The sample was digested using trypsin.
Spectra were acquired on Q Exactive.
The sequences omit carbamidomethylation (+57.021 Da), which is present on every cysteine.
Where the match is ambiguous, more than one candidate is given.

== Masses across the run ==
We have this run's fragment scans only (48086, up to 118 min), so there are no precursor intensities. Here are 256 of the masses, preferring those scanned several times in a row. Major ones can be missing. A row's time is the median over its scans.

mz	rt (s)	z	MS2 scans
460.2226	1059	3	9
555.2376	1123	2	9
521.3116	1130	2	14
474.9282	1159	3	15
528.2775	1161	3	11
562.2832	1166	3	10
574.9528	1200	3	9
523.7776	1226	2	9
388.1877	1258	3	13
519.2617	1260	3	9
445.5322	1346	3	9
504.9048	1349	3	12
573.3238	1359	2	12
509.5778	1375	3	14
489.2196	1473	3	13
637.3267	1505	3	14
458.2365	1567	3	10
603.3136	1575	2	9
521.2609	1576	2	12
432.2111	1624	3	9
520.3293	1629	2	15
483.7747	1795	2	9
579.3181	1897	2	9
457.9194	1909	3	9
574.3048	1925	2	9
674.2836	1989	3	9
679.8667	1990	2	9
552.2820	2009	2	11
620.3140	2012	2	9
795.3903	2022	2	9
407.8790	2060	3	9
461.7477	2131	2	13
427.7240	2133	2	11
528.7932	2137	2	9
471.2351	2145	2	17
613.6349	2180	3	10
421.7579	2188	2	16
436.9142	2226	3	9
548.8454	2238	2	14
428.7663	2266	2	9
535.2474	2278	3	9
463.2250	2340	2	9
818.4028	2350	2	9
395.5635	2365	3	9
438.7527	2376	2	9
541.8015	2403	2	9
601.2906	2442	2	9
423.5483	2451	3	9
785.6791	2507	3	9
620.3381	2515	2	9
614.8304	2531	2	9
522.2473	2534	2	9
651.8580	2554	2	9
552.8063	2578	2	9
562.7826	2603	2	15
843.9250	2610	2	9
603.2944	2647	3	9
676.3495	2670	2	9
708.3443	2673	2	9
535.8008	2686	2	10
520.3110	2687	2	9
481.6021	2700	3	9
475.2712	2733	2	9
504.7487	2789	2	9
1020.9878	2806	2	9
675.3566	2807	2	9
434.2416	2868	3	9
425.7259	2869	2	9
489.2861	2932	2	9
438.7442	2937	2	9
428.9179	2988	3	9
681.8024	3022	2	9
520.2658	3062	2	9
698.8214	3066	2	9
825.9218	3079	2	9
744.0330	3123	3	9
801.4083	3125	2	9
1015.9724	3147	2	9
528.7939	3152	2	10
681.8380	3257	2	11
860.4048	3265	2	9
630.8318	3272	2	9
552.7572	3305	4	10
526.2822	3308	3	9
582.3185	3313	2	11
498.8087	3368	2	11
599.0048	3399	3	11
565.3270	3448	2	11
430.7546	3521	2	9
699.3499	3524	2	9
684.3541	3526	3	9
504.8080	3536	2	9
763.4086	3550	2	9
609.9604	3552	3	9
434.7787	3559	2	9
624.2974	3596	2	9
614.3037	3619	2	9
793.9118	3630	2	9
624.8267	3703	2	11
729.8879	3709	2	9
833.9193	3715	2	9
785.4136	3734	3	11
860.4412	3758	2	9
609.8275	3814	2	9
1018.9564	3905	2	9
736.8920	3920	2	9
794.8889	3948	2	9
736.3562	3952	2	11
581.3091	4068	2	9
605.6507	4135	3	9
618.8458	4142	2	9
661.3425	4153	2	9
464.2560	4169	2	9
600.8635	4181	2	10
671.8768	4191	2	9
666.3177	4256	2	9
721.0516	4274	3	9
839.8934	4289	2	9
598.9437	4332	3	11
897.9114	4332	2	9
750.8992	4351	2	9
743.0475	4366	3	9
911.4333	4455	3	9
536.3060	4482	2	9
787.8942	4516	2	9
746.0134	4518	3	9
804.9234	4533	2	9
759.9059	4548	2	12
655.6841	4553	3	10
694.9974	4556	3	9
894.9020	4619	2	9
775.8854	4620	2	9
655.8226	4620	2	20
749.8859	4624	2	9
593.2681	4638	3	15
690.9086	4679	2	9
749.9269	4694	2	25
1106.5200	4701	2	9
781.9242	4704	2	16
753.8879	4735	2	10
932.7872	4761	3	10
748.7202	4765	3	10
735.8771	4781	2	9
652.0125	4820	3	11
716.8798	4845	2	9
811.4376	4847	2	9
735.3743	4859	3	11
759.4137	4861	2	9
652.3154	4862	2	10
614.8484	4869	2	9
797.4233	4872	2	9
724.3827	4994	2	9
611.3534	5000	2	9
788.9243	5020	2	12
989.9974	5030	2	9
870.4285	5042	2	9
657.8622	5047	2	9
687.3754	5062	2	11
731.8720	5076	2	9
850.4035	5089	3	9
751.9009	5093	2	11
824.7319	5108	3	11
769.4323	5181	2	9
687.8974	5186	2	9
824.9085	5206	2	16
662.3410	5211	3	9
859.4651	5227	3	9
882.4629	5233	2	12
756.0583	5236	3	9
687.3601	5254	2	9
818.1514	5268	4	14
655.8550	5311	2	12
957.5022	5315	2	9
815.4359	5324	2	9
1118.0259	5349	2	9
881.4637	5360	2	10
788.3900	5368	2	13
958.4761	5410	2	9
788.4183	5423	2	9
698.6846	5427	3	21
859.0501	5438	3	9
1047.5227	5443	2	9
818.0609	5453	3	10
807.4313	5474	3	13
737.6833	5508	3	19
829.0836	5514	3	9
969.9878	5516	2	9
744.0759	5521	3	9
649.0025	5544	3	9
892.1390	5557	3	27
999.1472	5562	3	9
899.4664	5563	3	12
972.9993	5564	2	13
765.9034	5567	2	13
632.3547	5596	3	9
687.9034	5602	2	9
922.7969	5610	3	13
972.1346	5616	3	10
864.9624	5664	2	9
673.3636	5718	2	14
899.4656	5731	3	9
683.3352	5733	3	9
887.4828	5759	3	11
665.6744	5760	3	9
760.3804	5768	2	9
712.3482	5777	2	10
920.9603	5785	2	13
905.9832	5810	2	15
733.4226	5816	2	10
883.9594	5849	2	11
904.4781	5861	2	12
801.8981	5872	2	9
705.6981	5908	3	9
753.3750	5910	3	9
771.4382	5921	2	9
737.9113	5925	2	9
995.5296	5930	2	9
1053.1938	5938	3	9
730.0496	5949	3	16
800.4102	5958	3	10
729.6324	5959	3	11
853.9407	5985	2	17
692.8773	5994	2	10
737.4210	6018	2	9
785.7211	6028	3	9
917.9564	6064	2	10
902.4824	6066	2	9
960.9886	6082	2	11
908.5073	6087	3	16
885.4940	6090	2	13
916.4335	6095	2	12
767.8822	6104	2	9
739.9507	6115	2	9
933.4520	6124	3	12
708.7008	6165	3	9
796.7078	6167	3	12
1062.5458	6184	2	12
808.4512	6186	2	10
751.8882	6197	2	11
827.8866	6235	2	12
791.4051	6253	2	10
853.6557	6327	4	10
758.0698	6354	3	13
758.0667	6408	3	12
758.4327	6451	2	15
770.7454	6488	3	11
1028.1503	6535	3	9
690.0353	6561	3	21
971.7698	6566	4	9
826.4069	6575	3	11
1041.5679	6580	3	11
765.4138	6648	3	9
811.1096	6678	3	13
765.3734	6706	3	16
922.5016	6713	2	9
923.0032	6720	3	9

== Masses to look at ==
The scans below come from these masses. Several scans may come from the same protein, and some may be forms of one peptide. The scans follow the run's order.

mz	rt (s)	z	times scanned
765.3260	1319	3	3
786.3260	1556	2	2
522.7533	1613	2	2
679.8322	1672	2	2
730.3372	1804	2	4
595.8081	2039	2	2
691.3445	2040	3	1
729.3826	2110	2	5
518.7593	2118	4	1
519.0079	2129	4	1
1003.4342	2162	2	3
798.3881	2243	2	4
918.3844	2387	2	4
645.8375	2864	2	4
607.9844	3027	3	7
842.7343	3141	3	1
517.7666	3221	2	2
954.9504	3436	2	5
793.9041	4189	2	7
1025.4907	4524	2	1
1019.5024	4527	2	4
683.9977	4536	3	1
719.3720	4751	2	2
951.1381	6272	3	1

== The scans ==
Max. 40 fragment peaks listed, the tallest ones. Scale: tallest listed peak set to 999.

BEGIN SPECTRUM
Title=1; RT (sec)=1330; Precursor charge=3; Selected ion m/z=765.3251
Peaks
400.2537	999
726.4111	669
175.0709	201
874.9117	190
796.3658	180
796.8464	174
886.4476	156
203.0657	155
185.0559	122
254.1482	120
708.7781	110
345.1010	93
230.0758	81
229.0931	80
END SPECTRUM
Assignments: 400.2537 y4; 726.4111 y8; 175.0709 a2; 796.3658 y15^2; 886.4476 y9; 203.0657 b2; 185.0559 b2-18; 254.1482 internal-PGV; 345.1010 internal-DND; 230.0758 internal-DN; 229.0931 internal-NN
Proposed sequence: DSDNDGVNNSM[Oxidation]DKCPGTAPGVK 60%; else other 40%

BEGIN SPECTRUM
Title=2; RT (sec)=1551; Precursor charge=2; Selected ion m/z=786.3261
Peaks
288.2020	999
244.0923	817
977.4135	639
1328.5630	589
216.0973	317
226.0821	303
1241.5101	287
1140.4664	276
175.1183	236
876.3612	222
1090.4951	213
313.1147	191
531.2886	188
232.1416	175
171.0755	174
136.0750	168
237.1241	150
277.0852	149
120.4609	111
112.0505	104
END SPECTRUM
Assignments: 288.2020 y2; 244.0923 b2; 977.4135 y8; 1328.5630 y11; 216.0973 a2; 226.0821 b2-18; 1241.5101 y10; 1140.4664 y9; 175.1183 y1; 876.3612 y7; 313.1147 b3-18; 531.2886 y4; 136.0750 imm. Y
Proposed sequence: NESTYTDDDQDIR 99%

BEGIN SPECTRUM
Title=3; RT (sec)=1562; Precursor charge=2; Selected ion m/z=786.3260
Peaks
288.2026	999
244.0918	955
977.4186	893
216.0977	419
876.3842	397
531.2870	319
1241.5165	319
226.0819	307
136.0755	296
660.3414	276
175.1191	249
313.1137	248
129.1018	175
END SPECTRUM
The same precursor as scan 2 and at about the same time. The peaks in common include that scan's b2, y1, y2, y4, y8 and y10.
Assignments: 288.2026 y2; 244.0918 b2; 977.4186 y8; 216.0977 a2; 531.2870 y4; 1241.5165 y10; 226.0819 b2-18; 136.0755 imm. Y; 175.1191 y1; 313.1137 b3-18
Proposed sequence: NESTYTDDDQDIR 99%

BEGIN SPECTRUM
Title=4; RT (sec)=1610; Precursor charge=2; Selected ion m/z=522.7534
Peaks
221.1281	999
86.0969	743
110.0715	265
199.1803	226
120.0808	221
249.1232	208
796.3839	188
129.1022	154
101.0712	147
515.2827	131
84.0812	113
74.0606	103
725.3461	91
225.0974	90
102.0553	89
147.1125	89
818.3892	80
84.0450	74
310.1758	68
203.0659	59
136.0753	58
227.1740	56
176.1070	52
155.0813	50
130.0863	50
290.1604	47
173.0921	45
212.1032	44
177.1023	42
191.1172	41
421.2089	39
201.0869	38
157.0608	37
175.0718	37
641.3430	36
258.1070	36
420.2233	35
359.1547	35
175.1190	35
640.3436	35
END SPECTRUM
Assignments: 221.1281 a2; 120.0808 imm. F; 249.1232 b2; 796.3839 y7; 129.1022 y1-18; 101.0712 imm. Q; 84.0812 imm. K-17; 74.0606 a1; 725.3461 y6; 102.0553 imm. E; 147.1125 y1; 84.0450 imm. E-18; 310.1758 y2; 136.0753 imm. Y; 130.0863 y1-17; 173.0921 internal-AE-28; 421.2089 y3-17; 201.0869 internal-AE; 258.1070 internal-EQ; 420.2233 y3-18; 359.1547 internal-ASAE
Proposed sequence: TFASAEQYK 99%

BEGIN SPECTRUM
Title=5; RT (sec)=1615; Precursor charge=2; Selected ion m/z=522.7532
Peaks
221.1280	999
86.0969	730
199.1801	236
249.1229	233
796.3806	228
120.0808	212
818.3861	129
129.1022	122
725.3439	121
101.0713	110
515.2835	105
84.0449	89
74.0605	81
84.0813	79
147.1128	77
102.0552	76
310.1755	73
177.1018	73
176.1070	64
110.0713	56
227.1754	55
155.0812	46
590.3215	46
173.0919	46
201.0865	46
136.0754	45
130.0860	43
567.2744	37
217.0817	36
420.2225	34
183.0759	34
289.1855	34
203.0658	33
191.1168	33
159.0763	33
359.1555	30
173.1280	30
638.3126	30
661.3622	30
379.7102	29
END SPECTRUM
Same precursor as scan 4 and at about the same time. Shared peaks include that scan's b2, y1, y2, y6 and y7.
Assignments: 221.1280 a2; 249.1229 b2; 796.3806 y7; 120.0808 imm. F; 129.1022 y1-18; 725.3439 y6; 101.0713 imm. Q; 84.0449 imm. E-18; 74.0605 a1; 84.0813 imm. K-17; 147.1128 y1; 102.0552 imm. E; 310.1755 y2; 173.0919 internal-AE-28; 201.0865 internal-AE; 136.0754 imm. Y; 130.0860 y1-17; 567.2744 y4; 420.2225 y3-18; 183.0759 internal-AE-18; 159.0763 internal-AS; 359.1555 internal-ASAE; 638.3126 y5
Proposed sequence: TFASAEQYK 99%

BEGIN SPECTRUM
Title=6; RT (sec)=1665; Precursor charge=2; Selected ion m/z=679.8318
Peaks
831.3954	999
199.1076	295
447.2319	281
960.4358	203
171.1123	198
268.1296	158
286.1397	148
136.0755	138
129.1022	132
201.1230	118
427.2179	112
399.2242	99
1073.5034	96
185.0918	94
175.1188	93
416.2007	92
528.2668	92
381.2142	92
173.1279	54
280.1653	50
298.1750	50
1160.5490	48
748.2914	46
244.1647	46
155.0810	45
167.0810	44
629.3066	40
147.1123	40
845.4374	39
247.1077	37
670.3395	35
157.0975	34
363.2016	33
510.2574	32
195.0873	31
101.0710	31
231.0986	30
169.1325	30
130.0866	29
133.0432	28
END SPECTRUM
Assignments: 831.3954 y8; 199.1076 b2; 447.2319 y4; 960.4358 y9; 171.1123 a2; 268.1296 b3-18; 286.1397 b3; 201.1230 internal-SI; 427.2179 internal-PSIE; 399.2242 b4; 185.0918 internal-PS; 175.1188 y1; 416.2007 y8^2; 528.2668 b5; 381.2142 b4-18; 173.1279 internal-SI-28; 280.1653 internal-PSI-18; 298.1750 internal-PSI; 1160.5490 y11; 167.0810 internal-PS-18; 629.3066 y12^2; 157.0975 internal-PS-28; 510.2574 b5-18
Proposed sequence: TPSIEPTADGNTR 99%

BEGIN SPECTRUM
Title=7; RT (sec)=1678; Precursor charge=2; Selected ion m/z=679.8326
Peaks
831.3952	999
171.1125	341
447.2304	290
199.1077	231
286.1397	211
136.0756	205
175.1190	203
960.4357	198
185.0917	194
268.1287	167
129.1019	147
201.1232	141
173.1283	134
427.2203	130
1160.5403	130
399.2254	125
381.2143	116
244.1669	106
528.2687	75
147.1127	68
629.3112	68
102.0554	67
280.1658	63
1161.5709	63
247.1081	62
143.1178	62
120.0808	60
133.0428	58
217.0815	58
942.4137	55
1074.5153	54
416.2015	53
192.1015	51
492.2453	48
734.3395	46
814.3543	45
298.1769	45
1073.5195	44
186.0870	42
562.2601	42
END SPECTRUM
The same precursor as scan 6 and at about the same time. Recurring here: that scan's b5, y1, y4, y8, y8^2, y9, y11 and y12^2.
Assignments: 831.3952 y8; 171.1125 a2; 447.2304 y4; 199.1077 b2; 286.1397 b3; 175.1190 y1; 960.4357 y9; 185.0917 internal-PS; 268.1287 b3-18; 201.1232 internal-SI; 173.1283 internal-SI-28; 427.2203 internal-PSIE; 1160.5403 y11; 399.2254 b4; 381.2143 b4-18; 528.2687 b5; 629.3112 y12^2; 102.0554 imm. E; 280.1658 internal-PSI-18; 942.4137 y9-18; 1074.5153 y10+i; 416.2015 y8^2; 734.3395 y7; 298.1769 internal-PSI; 1073.5195 y10; 562.2601 y5
Proposed sequence: TPSIEPTADGNTR 99%

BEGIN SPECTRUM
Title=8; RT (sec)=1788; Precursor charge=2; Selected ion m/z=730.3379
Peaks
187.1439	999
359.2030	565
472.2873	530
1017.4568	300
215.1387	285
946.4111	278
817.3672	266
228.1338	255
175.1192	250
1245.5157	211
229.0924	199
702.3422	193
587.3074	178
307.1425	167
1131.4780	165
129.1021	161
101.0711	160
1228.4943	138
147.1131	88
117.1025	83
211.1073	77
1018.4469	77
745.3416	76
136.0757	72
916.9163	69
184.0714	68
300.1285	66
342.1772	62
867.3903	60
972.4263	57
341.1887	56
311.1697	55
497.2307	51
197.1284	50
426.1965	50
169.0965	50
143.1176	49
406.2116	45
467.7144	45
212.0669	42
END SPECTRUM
Assignments: 187.1439 a2; 359.2030 y3; 472.2873 y4; 1017.4568 y9; 215.1387 b2; 946.4111 y8; 817.3672 y7; 228.1338 internal-LN; 175.1192 y1; 1245.5157 y11; 229.0924 internal-NN; 702.3422 y6; 587.3074 y5; 1131.4780 y10; 1228.4943 y11-17; 300.1285 internal-NNA; 342.1772 y3-17; 341.1887 y3-18; 311.1697 b3-18; 497.2307 b5-17; 197.1284 b2-18; 426.1965 b4-17
Proposed sequence: TLNNAEDDDLPSR 99%

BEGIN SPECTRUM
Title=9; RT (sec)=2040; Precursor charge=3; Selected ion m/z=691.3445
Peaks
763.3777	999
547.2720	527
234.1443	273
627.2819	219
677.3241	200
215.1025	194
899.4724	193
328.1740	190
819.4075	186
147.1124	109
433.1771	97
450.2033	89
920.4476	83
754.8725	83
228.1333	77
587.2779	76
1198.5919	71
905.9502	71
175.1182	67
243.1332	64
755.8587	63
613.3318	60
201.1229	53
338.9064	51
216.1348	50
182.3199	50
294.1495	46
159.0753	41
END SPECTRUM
Assignments: 763.3777 b14^2; 547.2720 y5; 234.1443 y2; 215.1025 internal-VD; 899.4724 b8; 328.1740 b3; 147.1124 y1; 587.2779 y11^2; 216.1348 y2-18
Proposed sequence: NGRPIFVDSNRPGDPSESK 90%

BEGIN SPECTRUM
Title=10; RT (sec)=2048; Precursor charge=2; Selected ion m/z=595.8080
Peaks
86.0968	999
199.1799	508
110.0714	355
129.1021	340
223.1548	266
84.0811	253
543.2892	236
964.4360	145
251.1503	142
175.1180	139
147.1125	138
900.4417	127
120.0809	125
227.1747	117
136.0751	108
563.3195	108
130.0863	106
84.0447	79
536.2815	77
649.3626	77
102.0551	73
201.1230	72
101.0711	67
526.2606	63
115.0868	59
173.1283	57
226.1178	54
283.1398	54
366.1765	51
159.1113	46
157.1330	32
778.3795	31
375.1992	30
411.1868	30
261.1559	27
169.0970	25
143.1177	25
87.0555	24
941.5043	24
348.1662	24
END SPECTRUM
Assignments: 86.0968 imm. L/I; 199.1799 a2; 129.1021 y1-18; 84.0811 imm. K-17; 964.4360 y8; 147.1125 y1; 900.4417 y8-64; 227.1747 b2; 130.0863 y1-17; 84.0447 imm. E-18; 102.0551 imm. E; 101.0711 imm. Q; 778.3795 y6; 87.0555 imm. N
Proposed sequence: LIADLNM[Oxidation]QEK 90%

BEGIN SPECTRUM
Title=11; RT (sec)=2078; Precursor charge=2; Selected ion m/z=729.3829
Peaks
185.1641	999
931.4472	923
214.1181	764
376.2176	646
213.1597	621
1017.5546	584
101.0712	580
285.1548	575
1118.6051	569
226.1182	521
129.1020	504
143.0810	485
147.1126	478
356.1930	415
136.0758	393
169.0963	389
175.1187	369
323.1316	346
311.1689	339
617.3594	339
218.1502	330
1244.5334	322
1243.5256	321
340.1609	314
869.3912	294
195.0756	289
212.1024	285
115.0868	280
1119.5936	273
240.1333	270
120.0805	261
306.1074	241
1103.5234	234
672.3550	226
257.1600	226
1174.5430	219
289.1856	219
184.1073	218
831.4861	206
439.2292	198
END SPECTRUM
Assignments: 376.2176 y4; 1017.5546 y10; 101.0712 imm. Q; 1118.6051 y11; 129.1020 y1-18; 147.1126 y1; 323.1316 b3-17; 617.3594 y6; 218.1502 y2; 340.1609 b3; 195.0756 b2-17; 212.1024 b2; 672.3550 y13^2; 289.1856 y3; 184.1073 a2; 831.4861 y8
Proposed sequence: NPQTGETIQISAAK 99%

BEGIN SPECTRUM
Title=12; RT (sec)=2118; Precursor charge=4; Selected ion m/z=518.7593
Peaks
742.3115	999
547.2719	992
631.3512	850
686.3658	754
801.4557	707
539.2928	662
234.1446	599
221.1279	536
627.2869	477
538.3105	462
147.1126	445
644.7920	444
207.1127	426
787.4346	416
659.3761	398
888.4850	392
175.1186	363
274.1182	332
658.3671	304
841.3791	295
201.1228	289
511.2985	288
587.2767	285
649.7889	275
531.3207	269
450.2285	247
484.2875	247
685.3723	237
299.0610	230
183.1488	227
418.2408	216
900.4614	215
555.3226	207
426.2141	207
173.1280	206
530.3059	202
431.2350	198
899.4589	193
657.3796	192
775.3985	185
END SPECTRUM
The same neutral mass as scan 9, at another charge. Recurring here: scan 9's y1, y2, y5 and y11^2.
Assignments: 547.2719 y5; 234.1446 y2; 538.3105 b5; 147.1126 y1; 644.7920 y12^2; 587.2767 y11^2; 685.3723 b6; 657.3796 a6
Proposed sequence: NGRPIFVDSNRPGDPSESK 90%

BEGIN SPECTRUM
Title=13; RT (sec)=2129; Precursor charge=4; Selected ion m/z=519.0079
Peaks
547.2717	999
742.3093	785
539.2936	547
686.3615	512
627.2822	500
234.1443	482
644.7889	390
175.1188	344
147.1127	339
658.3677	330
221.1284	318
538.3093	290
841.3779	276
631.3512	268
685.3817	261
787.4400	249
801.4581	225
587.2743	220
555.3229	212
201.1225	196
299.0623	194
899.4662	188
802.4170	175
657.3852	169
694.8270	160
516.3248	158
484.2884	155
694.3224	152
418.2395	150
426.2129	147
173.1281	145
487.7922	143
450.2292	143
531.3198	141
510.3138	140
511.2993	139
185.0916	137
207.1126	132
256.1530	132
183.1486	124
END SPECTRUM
Compared with scan 9, this peptide measures about 0.99 Da heavier. The peaks in common include scan 9's y1, y2, y5 and y11^2.
Assignments: 547.2717 y5; 539.2936 b5; 686.3615 b6; 234.1443 y2; 644.7889 y12^2; 147.1127 y1; 658.3677 a6; 587.2743 y11^2; 694.8270 y13^2+i; 694.3224 y13^2; 426.2129 b4; 511.2993 a5
Proposed sequence: N[Deamidated]GRPIFVDSNRPGDPSESK 75%; else NGRPIFVDSNRPGDPSESK with an M+1 precursor 10%; else other 15%

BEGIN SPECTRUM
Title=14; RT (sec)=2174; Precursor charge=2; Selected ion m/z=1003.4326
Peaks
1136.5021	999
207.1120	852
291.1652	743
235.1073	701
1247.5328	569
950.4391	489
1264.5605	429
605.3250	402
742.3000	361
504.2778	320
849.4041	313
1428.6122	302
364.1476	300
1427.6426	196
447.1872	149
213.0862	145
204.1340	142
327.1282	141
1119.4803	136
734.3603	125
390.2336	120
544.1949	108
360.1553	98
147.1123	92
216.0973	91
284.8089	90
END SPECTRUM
Assignments: 1136.5021 y11; 207.1120 a2; 291.1652 y3; 235.1073 b2; 1247.5328 y12-17; 950.4391 y9; 1264.5605 y12; 605.3250 y6; 742.3000 b6; 504.2778 y5; 364.1476 b3; 447.1872 b4-18; 204.1340 y2; 1119.4803 y11-17; 734.3603 y7; 390.2336 y4; 147.1123 y1; 216.0973 internal-TN
Proposed sequence: SFETNYQGETDETNVSGK 99%

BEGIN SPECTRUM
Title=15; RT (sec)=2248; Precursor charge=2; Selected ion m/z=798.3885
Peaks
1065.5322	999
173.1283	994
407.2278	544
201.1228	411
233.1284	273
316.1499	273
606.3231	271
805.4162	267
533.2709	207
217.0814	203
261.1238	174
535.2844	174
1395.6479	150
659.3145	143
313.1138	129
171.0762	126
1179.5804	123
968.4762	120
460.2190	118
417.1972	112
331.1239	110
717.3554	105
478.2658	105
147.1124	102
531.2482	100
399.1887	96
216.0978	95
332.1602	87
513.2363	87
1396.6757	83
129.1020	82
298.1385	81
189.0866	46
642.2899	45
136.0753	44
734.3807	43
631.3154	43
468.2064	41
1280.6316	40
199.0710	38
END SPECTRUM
Assignments: 1065.5322 y10; 173.1283 a2; 407.2278 y3; 201.1228 b2; 233.1284 internal-PY-28; 316.1499 b3; 606.3231 y6; 805.4162 y8; 533.2709 y10^2; 217.0814 internal-DT; 261.1238 internal-PY; 535.2844 y5; 1395.6479 y13; 313.1138 internal-DTN-18; 1179.5804 y11; 968.4762 y9; 460.2190 internal-PYAQ; 417.1972 b4; 331.1239 internal-DTN; 717.3554 y7-17; 478.2658 y4; 147.1124 y1; 399.1887 b4-18; 216.0978 internal-TN; 332.1602 internal-PYA; 129.1020 y1-18; 298.1385 b3-18; 189.0866 internal-DT-28; 136.0753 imm. Y; 734.3807 y7; 1280.6316 y12; 199.0710 internal-DT-18
Proposed sequence: TVDTNPYAQAGAPYK 99%

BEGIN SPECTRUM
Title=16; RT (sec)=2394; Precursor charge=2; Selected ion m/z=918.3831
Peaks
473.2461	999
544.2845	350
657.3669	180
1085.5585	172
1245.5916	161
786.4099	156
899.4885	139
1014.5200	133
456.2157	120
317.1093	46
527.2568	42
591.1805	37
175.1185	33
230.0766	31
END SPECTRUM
Assignments: 473.2461 y4; 544.2845 y5; 657.3669 y6; 1085.5585 y10; 1245.5916 y11; 786.4099 y7; 899.4885 y8; 1014.5200 y9; 456.2157 y4-17; 317.1093 b3; 527.2568 y5-17; 591.1805 b5; 175.1185 y1; 230.0766 internal-ND
Proposed sequence: SNDNCCADLELAPSNR 99%

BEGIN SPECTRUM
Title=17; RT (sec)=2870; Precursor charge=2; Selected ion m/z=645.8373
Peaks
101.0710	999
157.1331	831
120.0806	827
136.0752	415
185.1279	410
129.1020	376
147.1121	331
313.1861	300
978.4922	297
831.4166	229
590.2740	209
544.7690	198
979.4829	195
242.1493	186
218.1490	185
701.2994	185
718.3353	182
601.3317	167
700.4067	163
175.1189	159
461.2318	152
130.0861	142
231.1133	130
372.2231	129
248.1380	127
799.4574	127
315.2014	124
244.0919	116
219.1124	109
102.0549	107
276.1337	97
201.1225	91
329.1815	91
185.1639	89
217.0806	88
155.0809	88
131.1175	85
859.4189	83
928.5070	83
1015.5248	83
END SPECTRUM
Assignments: 101.0710 a2; 120.0806 imm. F; 129.1020 y1-18; 147.1121 y1; 218.1490 y2; 601.3317 y7; 130.0861 y1-17; 372.2231 y4; 248.1380 a3; 799.4574 y9; 315.2014 y3; 102.0549 imm. E; 276.1337 b3; 201.1225 y2-17; 329.1815 internal-VSAA; 217.0806 internal-SE; 155.0809 internal-GP; 928.5070 y10
Proposed sequence: AGFSEVVSAAGPAK 99%

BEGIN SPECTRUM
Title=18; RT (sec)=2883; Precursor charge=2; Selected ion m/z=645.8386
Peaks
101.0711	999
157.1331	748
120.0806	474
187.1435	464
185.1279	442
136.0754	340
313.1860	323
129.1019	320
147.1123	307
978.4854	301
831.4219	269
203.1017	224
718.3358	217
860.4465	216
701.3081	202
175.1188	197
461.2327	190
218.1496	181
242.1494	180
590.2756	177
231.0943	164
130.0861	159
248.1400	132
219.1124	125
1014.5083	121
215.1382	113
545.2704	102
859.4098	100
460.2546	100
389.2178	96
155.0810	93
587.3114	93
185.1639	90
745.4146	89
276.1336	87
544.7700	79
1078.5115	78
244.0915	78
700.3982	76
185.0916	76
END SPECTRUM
The same precursor as scan 17 and at about the same time. Recurring here: scan 17's b3, y1 and y2.
Assignments: 101.0711 a2; 120.0806 imm. F; 129.1019 y1-18; 147.1123 y1; 218.1496 y2; 130.0861 y1-17; 248.1400 a3; 276.1336 b3; 700.3982 y8
Proposed sequence: AGFSEVVSAAGPAK 90%

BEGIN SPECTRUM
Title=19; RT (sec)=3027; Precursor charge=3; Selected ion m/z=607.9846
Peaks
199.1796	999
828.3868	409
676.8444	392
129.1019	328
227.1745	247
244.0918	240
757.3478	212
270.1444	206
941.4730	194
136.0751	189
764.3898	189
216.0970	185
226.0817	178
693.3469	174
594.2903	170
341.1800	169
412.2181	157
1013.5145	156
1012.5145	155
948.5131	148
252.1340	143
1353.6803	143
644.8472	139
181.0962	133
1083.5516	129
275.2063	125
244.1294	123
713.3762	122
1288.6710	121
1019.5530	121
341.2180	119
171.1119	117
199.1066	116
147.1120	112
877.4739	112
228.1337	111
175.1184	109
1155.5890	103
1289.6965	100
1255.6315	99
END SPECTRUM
Assignments: 199.1796 a2; 828.3868 y7; 676.8444 y13^2; 129.1019 y1-18; 227.1745 b2; 244.0918 internal-NE; 757.3478 y6; 270.1444 internal-PTA; 941.4730 y8; 136.0751 imm. Y; 764.3898 y7-64; 216.0970 internal-NE-28; 226.0817 internal-NE-18; 594.2903 y5; 341.1800 internal-PTAA; 412.2181 internal-PTAAA; 1013.5145 y9+i; 1012.5145 y9; 948.5131 y9-64; 252.1340 internal-PTA-18; 644.8472 y13-64^2; 181.0962 internal-PT-18; 1083.5516 y10; 275.2063 y2; 244.1294 internal-DK; 1019.5530 y10-64; 341.2180 b3; 171.1119 internal-PT-28; 199.1066 internal-PT; 147.1120 y1; 877.4739 y8-64; 228.1337 internal-IN; 1255.6315 y12
Proposed sequence: IINEPTAAALAYGM[Oxidation]DKK 99%

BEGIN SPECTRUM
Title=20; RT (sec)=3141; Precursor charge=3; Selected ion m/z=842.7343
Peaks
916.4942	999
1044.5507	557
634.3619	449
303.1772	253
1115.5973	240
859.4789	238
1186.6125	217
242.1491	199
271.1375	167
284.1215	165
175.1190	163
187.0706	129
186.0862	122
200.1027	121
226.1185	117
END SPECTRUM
Assignments: 916.4942 y8; 1044.5507 y9; 634.3619 y5; 303.1772 y2; 1115.5973 y10; 859.4789 y7; 1186.6125 y11; 242.1491 internal-IQ; 271.1375 internal-AAQ; 284.1215 internal-PAD; 175.1190 y1; 187.0706 internal-AD; 186.0862 internal-QG; 200.1027 internal-AQ; 226.1185 internal-PQ
Proposed sequence: AEENQTNPADAAQAAQGPQFAIQR 90%

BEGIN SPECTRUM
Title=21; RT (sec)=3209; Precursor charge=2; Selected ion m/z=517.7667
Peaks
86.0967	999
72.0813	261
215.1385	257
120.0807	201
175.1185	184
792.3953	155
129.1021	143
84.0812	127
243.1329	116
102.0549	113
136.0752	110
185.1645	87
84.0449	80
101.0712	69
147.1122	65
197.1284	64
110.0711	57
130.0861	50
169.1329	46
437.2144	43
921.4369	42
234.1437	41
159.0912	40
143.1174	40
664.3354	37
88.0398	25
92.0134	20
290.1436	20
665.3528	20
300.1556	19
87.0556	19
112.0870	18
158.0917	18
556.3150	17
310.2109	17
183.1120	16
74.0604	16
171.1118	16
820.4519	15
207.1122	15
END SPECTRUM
Assignments: 86.0967 imm. L/I; 215.1385 a2; 120.0807 imm. F; 175.1185 y1; 792.3953 y7; 243.1329 b2; 102.0549 imm. E; 84.0449 imm. E-18; 437.2144 y3; 921.4369 y8; 664.3354 y5; 88.0398 imm. D; 290.1436 y2; 300.1556 b3; 87.0556 imm. N; 112.0870 imm. R-17; 158.0917 y1-17
Proposed sequence: LEGANLFDR 99%

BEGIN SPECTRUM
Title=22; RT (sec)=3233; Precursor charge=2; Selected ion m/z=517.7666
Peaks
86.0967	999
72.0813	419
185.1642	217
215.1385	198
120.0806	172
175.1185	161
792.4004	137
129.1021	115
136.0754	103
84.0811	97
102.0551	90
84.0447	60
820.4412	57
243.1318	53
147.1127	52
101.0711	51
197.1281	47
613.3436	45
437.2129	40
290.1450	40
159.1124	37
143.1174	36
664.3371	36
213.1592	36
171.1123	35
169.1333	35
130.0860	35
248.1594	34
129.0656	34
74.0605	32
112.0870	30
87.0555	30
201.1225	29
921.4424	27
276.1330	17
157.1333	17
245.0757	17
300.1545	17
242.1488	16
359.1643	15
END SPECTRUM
Same precursor as scan 21 and at about the same time. Recurring here: that scan's b2, b3, y1, y2, y3, y5, y7 and y8.
Assignments: 86.0967 imm. L/I; 215.1385 a2; 120.0806 imm. F; 175.1185 y1; 792.4004 y7; 102.0551 imm. E; 84.0447 imm. E-18; 243.1318 b2; 101.0711 internal-GA-28; 437.2129 y3; 290.1450 y2; 664.3371 y5; 129.0656 internal-GA; 112.0870 imm. R-17; 87.0555 imm. N; 921.4424 y8; 300.1545 b3
Proposed sequence: LEGANLFDR 99%

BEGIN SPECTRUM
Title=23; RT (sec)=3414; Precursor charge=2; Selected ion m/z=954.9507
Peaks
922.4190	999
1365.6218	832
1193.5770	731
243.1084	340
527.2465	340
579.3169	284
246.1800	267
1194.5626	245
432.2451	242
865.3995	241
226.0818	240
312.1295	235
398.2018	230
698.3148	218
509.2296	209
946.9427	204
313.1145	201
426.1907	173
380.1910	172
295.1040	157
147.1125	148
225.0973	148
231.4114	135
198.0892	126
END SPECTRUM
Assignments: 922.4190 y9; 1365.6218 y14; 1193.5770 y12; 243.1084 b2; 527.2465 b5-17; 579.3169 y5; 246.1800 y2; 432.2451 y4; 865.3995 y8; 226.0818 b2-17; 312.1295 b3-18; 698.3148 b7-18; 313.1145 b3-17; 426.1907 b4-17; 147.1125 y1; 225.0973 b2-18
Proposed sequence: QNSLTGDGTLGGNDFGEVK 99%

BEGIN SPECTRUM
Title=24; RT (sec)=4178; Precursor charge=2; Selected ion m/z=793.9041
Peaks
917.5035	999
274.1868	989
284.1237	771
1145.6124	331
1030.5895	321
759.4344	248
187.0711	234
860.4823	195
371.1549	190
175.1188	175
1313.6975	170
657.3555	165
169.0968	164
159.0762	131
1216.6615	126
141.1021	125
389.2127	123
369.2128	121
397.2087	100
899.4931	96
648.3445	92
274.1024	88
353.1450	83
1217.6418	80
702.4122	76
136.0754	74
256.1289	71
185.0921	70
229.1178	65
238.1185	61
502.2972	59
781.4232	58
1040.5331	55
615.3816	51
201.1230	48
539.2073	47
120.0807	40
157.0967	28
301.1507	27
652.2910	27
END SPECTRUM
Assignments: 917.5035 y9; 274.1868 y2; 284.1237 internal-PAD; 1145.6124 y11; 1030.5895 y10; 759.4344 y7; 187.0711 b2; 860.4823 y8; 371.1549 b4; 175.1188 y1; 1313.6975 y13; 657.3555 y13^2; 169.0968 internal-PA; 159.0762 a2; 1216.6615 y12; 141.1021 internal-PA-28; 389.2127 y3; 397.2087 internal-PADL; 899.4931 y9-18; 648.3445 y13-18^2; 274.1024 b3; 353.1450 b4-18; 702.4122 y6; 256.1289 internal-ASP; 185.0921 internal-SP; 229.1178 internal-DL; 238.1185 internal-ASP-18; 502.2972 y4; 615.3816 y5; 201.1230 internal-SL; 539.2073 b6-18; 157.0967 internal-SP-28; 652.2910 b7-18
Proposed sequence: DASPADLGTGSLIDVR 99%

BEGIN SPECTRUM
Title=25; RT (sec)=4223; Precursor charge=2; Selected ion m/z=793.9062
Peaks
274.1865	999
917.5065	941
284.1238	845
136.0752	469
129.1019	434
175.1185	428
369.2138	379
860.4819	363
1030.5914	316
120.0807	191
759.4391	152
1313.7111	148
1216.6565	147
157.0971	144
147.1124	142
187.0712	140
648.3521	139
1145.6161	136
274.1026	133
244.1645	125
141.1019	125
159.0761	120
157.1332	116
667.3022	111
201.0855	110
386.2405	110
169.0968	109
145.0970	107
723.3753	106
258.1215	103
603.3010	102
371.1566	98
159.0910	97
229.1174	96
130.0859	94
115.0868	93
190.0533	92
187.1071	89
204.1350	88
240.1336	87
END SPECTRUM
The same precursor as scan 24. The peaks in common include scan 24's y2, y7, y8, y9, y10, y11, y12 and y13.
Assignments: 274.1865 y2; 917.5065 y9; 284.1238 internal-PAD; 175.1185 y1; 860.4819 y8; 1030.5914 y10; 759.4391 y7; 1313.7111 y13; 1216.6565 y12; 187.0712 b2; 648.3521 y13-18^2; 1145.6161 y11; 274.1026 b3; 141.1019 internal-PA-28; 159.0761 a2; 169.0968 internal-PA; 371.1566 b4; 229.1174 internal-DL
Proposed sequence: DASPADLGTGSLIDVR 99%

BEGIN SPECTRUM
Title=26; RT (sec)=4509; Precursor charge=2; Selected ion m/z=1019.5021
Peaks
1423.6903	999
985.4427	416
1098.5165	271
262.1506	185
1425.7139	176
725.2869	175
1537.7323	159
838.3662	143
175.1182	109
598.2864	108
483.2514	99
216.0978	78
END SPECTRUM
Assignments: 1423.6903 y12; 985.4427 y8; 1098.5165 y9; 262.1506 y2; 725.2869 y6; 1537.7323 y13; 838.3662 y7; 175.1182 y1; 598.2864 b6-17; 483.2514 b5-18; 216.0978 internal-SQ
Proposed sequence: LATSQNPEVLFITCSDSR 90%

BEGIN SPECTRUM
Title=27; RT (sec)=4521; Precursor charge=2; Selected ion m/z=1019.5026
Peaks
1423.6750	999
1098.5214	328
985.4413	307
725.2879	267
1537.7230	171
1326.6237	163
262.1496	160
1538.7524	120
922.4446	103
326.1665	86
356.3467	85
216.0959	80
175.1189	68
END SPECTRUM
The same precursor as scan 26 and at about the same time. The peaks in common include that scan's y1, y2, y6, y8, y9, y12 and y13.
Assignments: 1423.6750 y12; 1098.5214 y9; 985.4413 y8; 725.2879 y6; 1537.7230 y13; 1326.6237 y11; 262.1496 y2; 922.4446 b9-18; 216.0959 internal-SQ; 175.1189 y1
Proposed sequence: LATSQNPEVLFITCSDSR 90%

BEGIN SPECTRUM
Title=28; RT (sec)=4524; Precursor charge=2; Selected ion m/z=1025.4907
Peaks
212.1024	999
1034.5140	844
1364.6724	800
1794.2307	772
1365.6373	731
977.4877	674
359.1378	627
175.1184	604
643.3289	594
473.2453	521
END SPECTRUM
Assignments: 212.1024 internal-PN; 1034.5140 y9; 1364.6724 y12; 977.4877 y8; 359.1378 internal-PNM[Oxidation]; 175.1184 y1
Proposed sequence: IDPNM[Oxidation]VTQTGPGDLFICR 60%; else other 40%

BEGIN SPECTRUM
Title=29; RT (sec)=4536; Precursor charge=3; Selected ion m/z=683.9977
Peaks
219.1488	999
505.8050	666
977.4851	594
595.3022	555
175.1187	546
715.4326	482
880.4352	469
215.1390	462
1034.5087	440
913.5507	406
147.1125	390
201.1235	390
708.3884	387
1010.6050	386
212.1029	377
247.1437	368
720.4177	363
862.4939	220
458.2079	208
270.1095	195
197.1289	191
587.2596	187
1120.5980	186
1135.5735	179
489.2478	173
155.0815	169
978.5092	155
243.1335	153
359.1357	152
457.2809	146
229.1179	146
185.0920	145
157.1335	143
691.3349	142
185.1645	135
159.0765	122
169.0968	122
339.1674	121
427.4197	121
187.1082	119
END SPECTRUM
Assignments: 977.4851 y8; 595.3022 y4; 175.1187 y1; 880.4352 y7; 1034.5087 y9; 201.1235 a2; 708.3884 y5; 212.1029 internal-GPG; 458.2079 internal-PNM[Oxidation]V; 270.1095 internal-PGD; 1135.5735 y10; 489.2478 y8^2; 359.1357 internal-PNM[Oxidation]; 229.1179 b2
Proposed sequence: IDPNM[Oxidation]VTQTGPGDLFICR 99%

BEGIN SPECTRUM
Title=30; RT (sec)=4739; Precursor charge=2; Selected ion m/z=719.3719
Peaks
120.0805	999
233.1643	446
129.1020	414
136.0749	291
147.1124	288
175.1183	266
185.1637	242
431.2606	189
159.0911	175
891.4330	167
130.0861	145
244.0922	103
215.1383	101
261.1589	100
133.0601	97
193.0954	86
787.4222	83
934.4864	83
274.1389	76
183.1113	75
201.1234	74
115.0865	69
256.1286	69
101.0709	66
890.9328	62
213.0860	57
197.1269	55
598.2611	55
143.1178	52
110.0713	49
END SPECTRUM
Assignments: 120.0805 imm. F; 233.1643 a2; 129.1020 y1-18; 147.1124 y1; 431.2606 y4; 130.0861 y1-17; 244.0922 internal-DQ; 261.1589 b2; 787.4222 y7; 934.4864 y8; 101.0709 imm. Q
Proposed sequence: IFDQFENLGNIK 90%

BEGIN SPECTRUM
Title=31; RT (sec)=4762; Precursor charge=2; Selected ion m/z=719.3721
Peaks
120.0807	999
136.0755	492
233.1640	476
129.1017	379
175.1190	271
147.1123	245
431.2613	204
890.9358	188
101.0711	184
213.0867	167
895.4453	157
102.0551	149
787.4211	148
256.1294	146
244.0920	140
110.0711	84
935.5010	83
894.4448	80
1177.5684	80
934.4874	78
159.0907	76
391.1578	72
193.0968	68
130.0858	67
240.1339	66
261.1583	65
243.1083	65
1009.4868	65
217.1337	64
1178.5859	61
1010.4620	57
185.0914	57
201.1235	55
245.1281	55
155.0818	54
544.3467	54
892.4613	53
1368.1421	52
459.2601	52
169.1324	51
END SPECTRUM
The same precursor as scan 30 and at about the same time. Shared peaks include scan 30's b2, y1, y4, y7 and y8.
Assignments: 120.0807 imm. F; 233.1640 a2; 129.1017 y1-18; 147.1123 y1; 431.2613 y4; 101.0711 imm. Q; 102.0551 imm. E; 787.4211 y7; 244.0920 internal-DQ; 1177.5684 y10; 934.4874 y8; 391.1578 internal-FDQ; 130.0858 y1-17; 261.1583 b2; 544.3467 y5
Proposed sequence: IFDQFENLGNIK 99%

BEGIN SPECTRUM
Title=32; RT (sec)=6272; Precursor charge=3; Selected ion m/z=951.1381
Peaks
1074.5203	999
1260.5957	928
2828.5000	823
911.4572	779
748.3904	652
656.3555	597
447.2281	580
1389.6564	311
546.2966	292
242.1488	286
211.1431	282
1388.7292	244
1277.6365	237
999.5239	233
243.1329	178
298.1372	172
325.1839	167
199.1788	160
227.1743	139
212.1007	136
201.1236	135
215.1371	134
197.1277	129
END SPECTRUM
Assignments: 1074.5203 y9; 1260.5957 y10; 911.4572 y8; 748.3904 y7; 656.3555 b7; 447.2281 y4; 546.2966 y5; 211.1431 internal-PI; 298.1372 internal-PEA; 325.1839 internal-PIN; 199.1788 a2; 227.1743 b2; 212.1007 internal-NP; 201.1236 internal-TV
Proposed sequence: LLGSVGEPINPEAWQWYYTTVGQSR 90%

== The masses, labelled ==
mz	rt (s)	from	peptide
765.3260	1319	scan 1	DSDNDGVNNSM[Oxidation]DKCPGTAPGVK (uncertain)
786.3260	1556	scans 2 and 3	NESTYTDDDQDIR
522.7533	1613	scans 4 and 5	TFASAEQYK
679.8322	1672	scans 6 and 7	TPSIEPTADGNTR
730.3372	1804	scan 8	TLNNAEDDDLPSR
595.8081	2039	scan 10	LIADLNM[Oxidation]QEK
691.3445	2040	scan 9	NGRPIFVDSNRPGDPSESK
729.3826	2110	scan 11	NPQTGETIQISAAK
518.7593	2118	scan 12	NGRPIFVDSNRPGDPSESK
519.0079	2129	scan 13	N[Deamidated]GRPIFVDSNRPGDPSESK (uncertain)
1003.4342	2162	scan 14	SFETNYQGETDETNVSGK
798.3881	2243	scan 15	TVDTNPYAQAGAPYK
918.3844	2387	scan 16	SNDNCCADLELAPSNR
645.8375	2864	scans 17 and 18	AGFSEVVSAAGPAK
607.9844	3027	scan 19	IINEPTAAALAYGM[Oxidation]DKK
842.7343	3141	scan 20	AEENQTNPADAAQAAQGPQFAIQR
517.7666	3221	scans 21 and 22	LEGANLFDR
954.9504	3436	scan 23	QNSLTGDGTLGGNDFGEVK
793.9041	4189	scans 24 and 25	DASPADLGTGSLIDVR
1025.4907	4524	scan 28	IDPNM[Oxidation]VTQTGPGDLFICR (uncertain)
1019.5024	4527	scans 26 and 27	LATSQNPEVLFITCSDSR
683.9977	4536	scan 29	IDPNM[Oxidation]VTQTGPGDLFICR
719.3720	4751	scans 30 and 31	IFDQFENLGNIK
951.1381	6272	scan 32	LLGSVGEPINPEAWQWYYTTVGQSR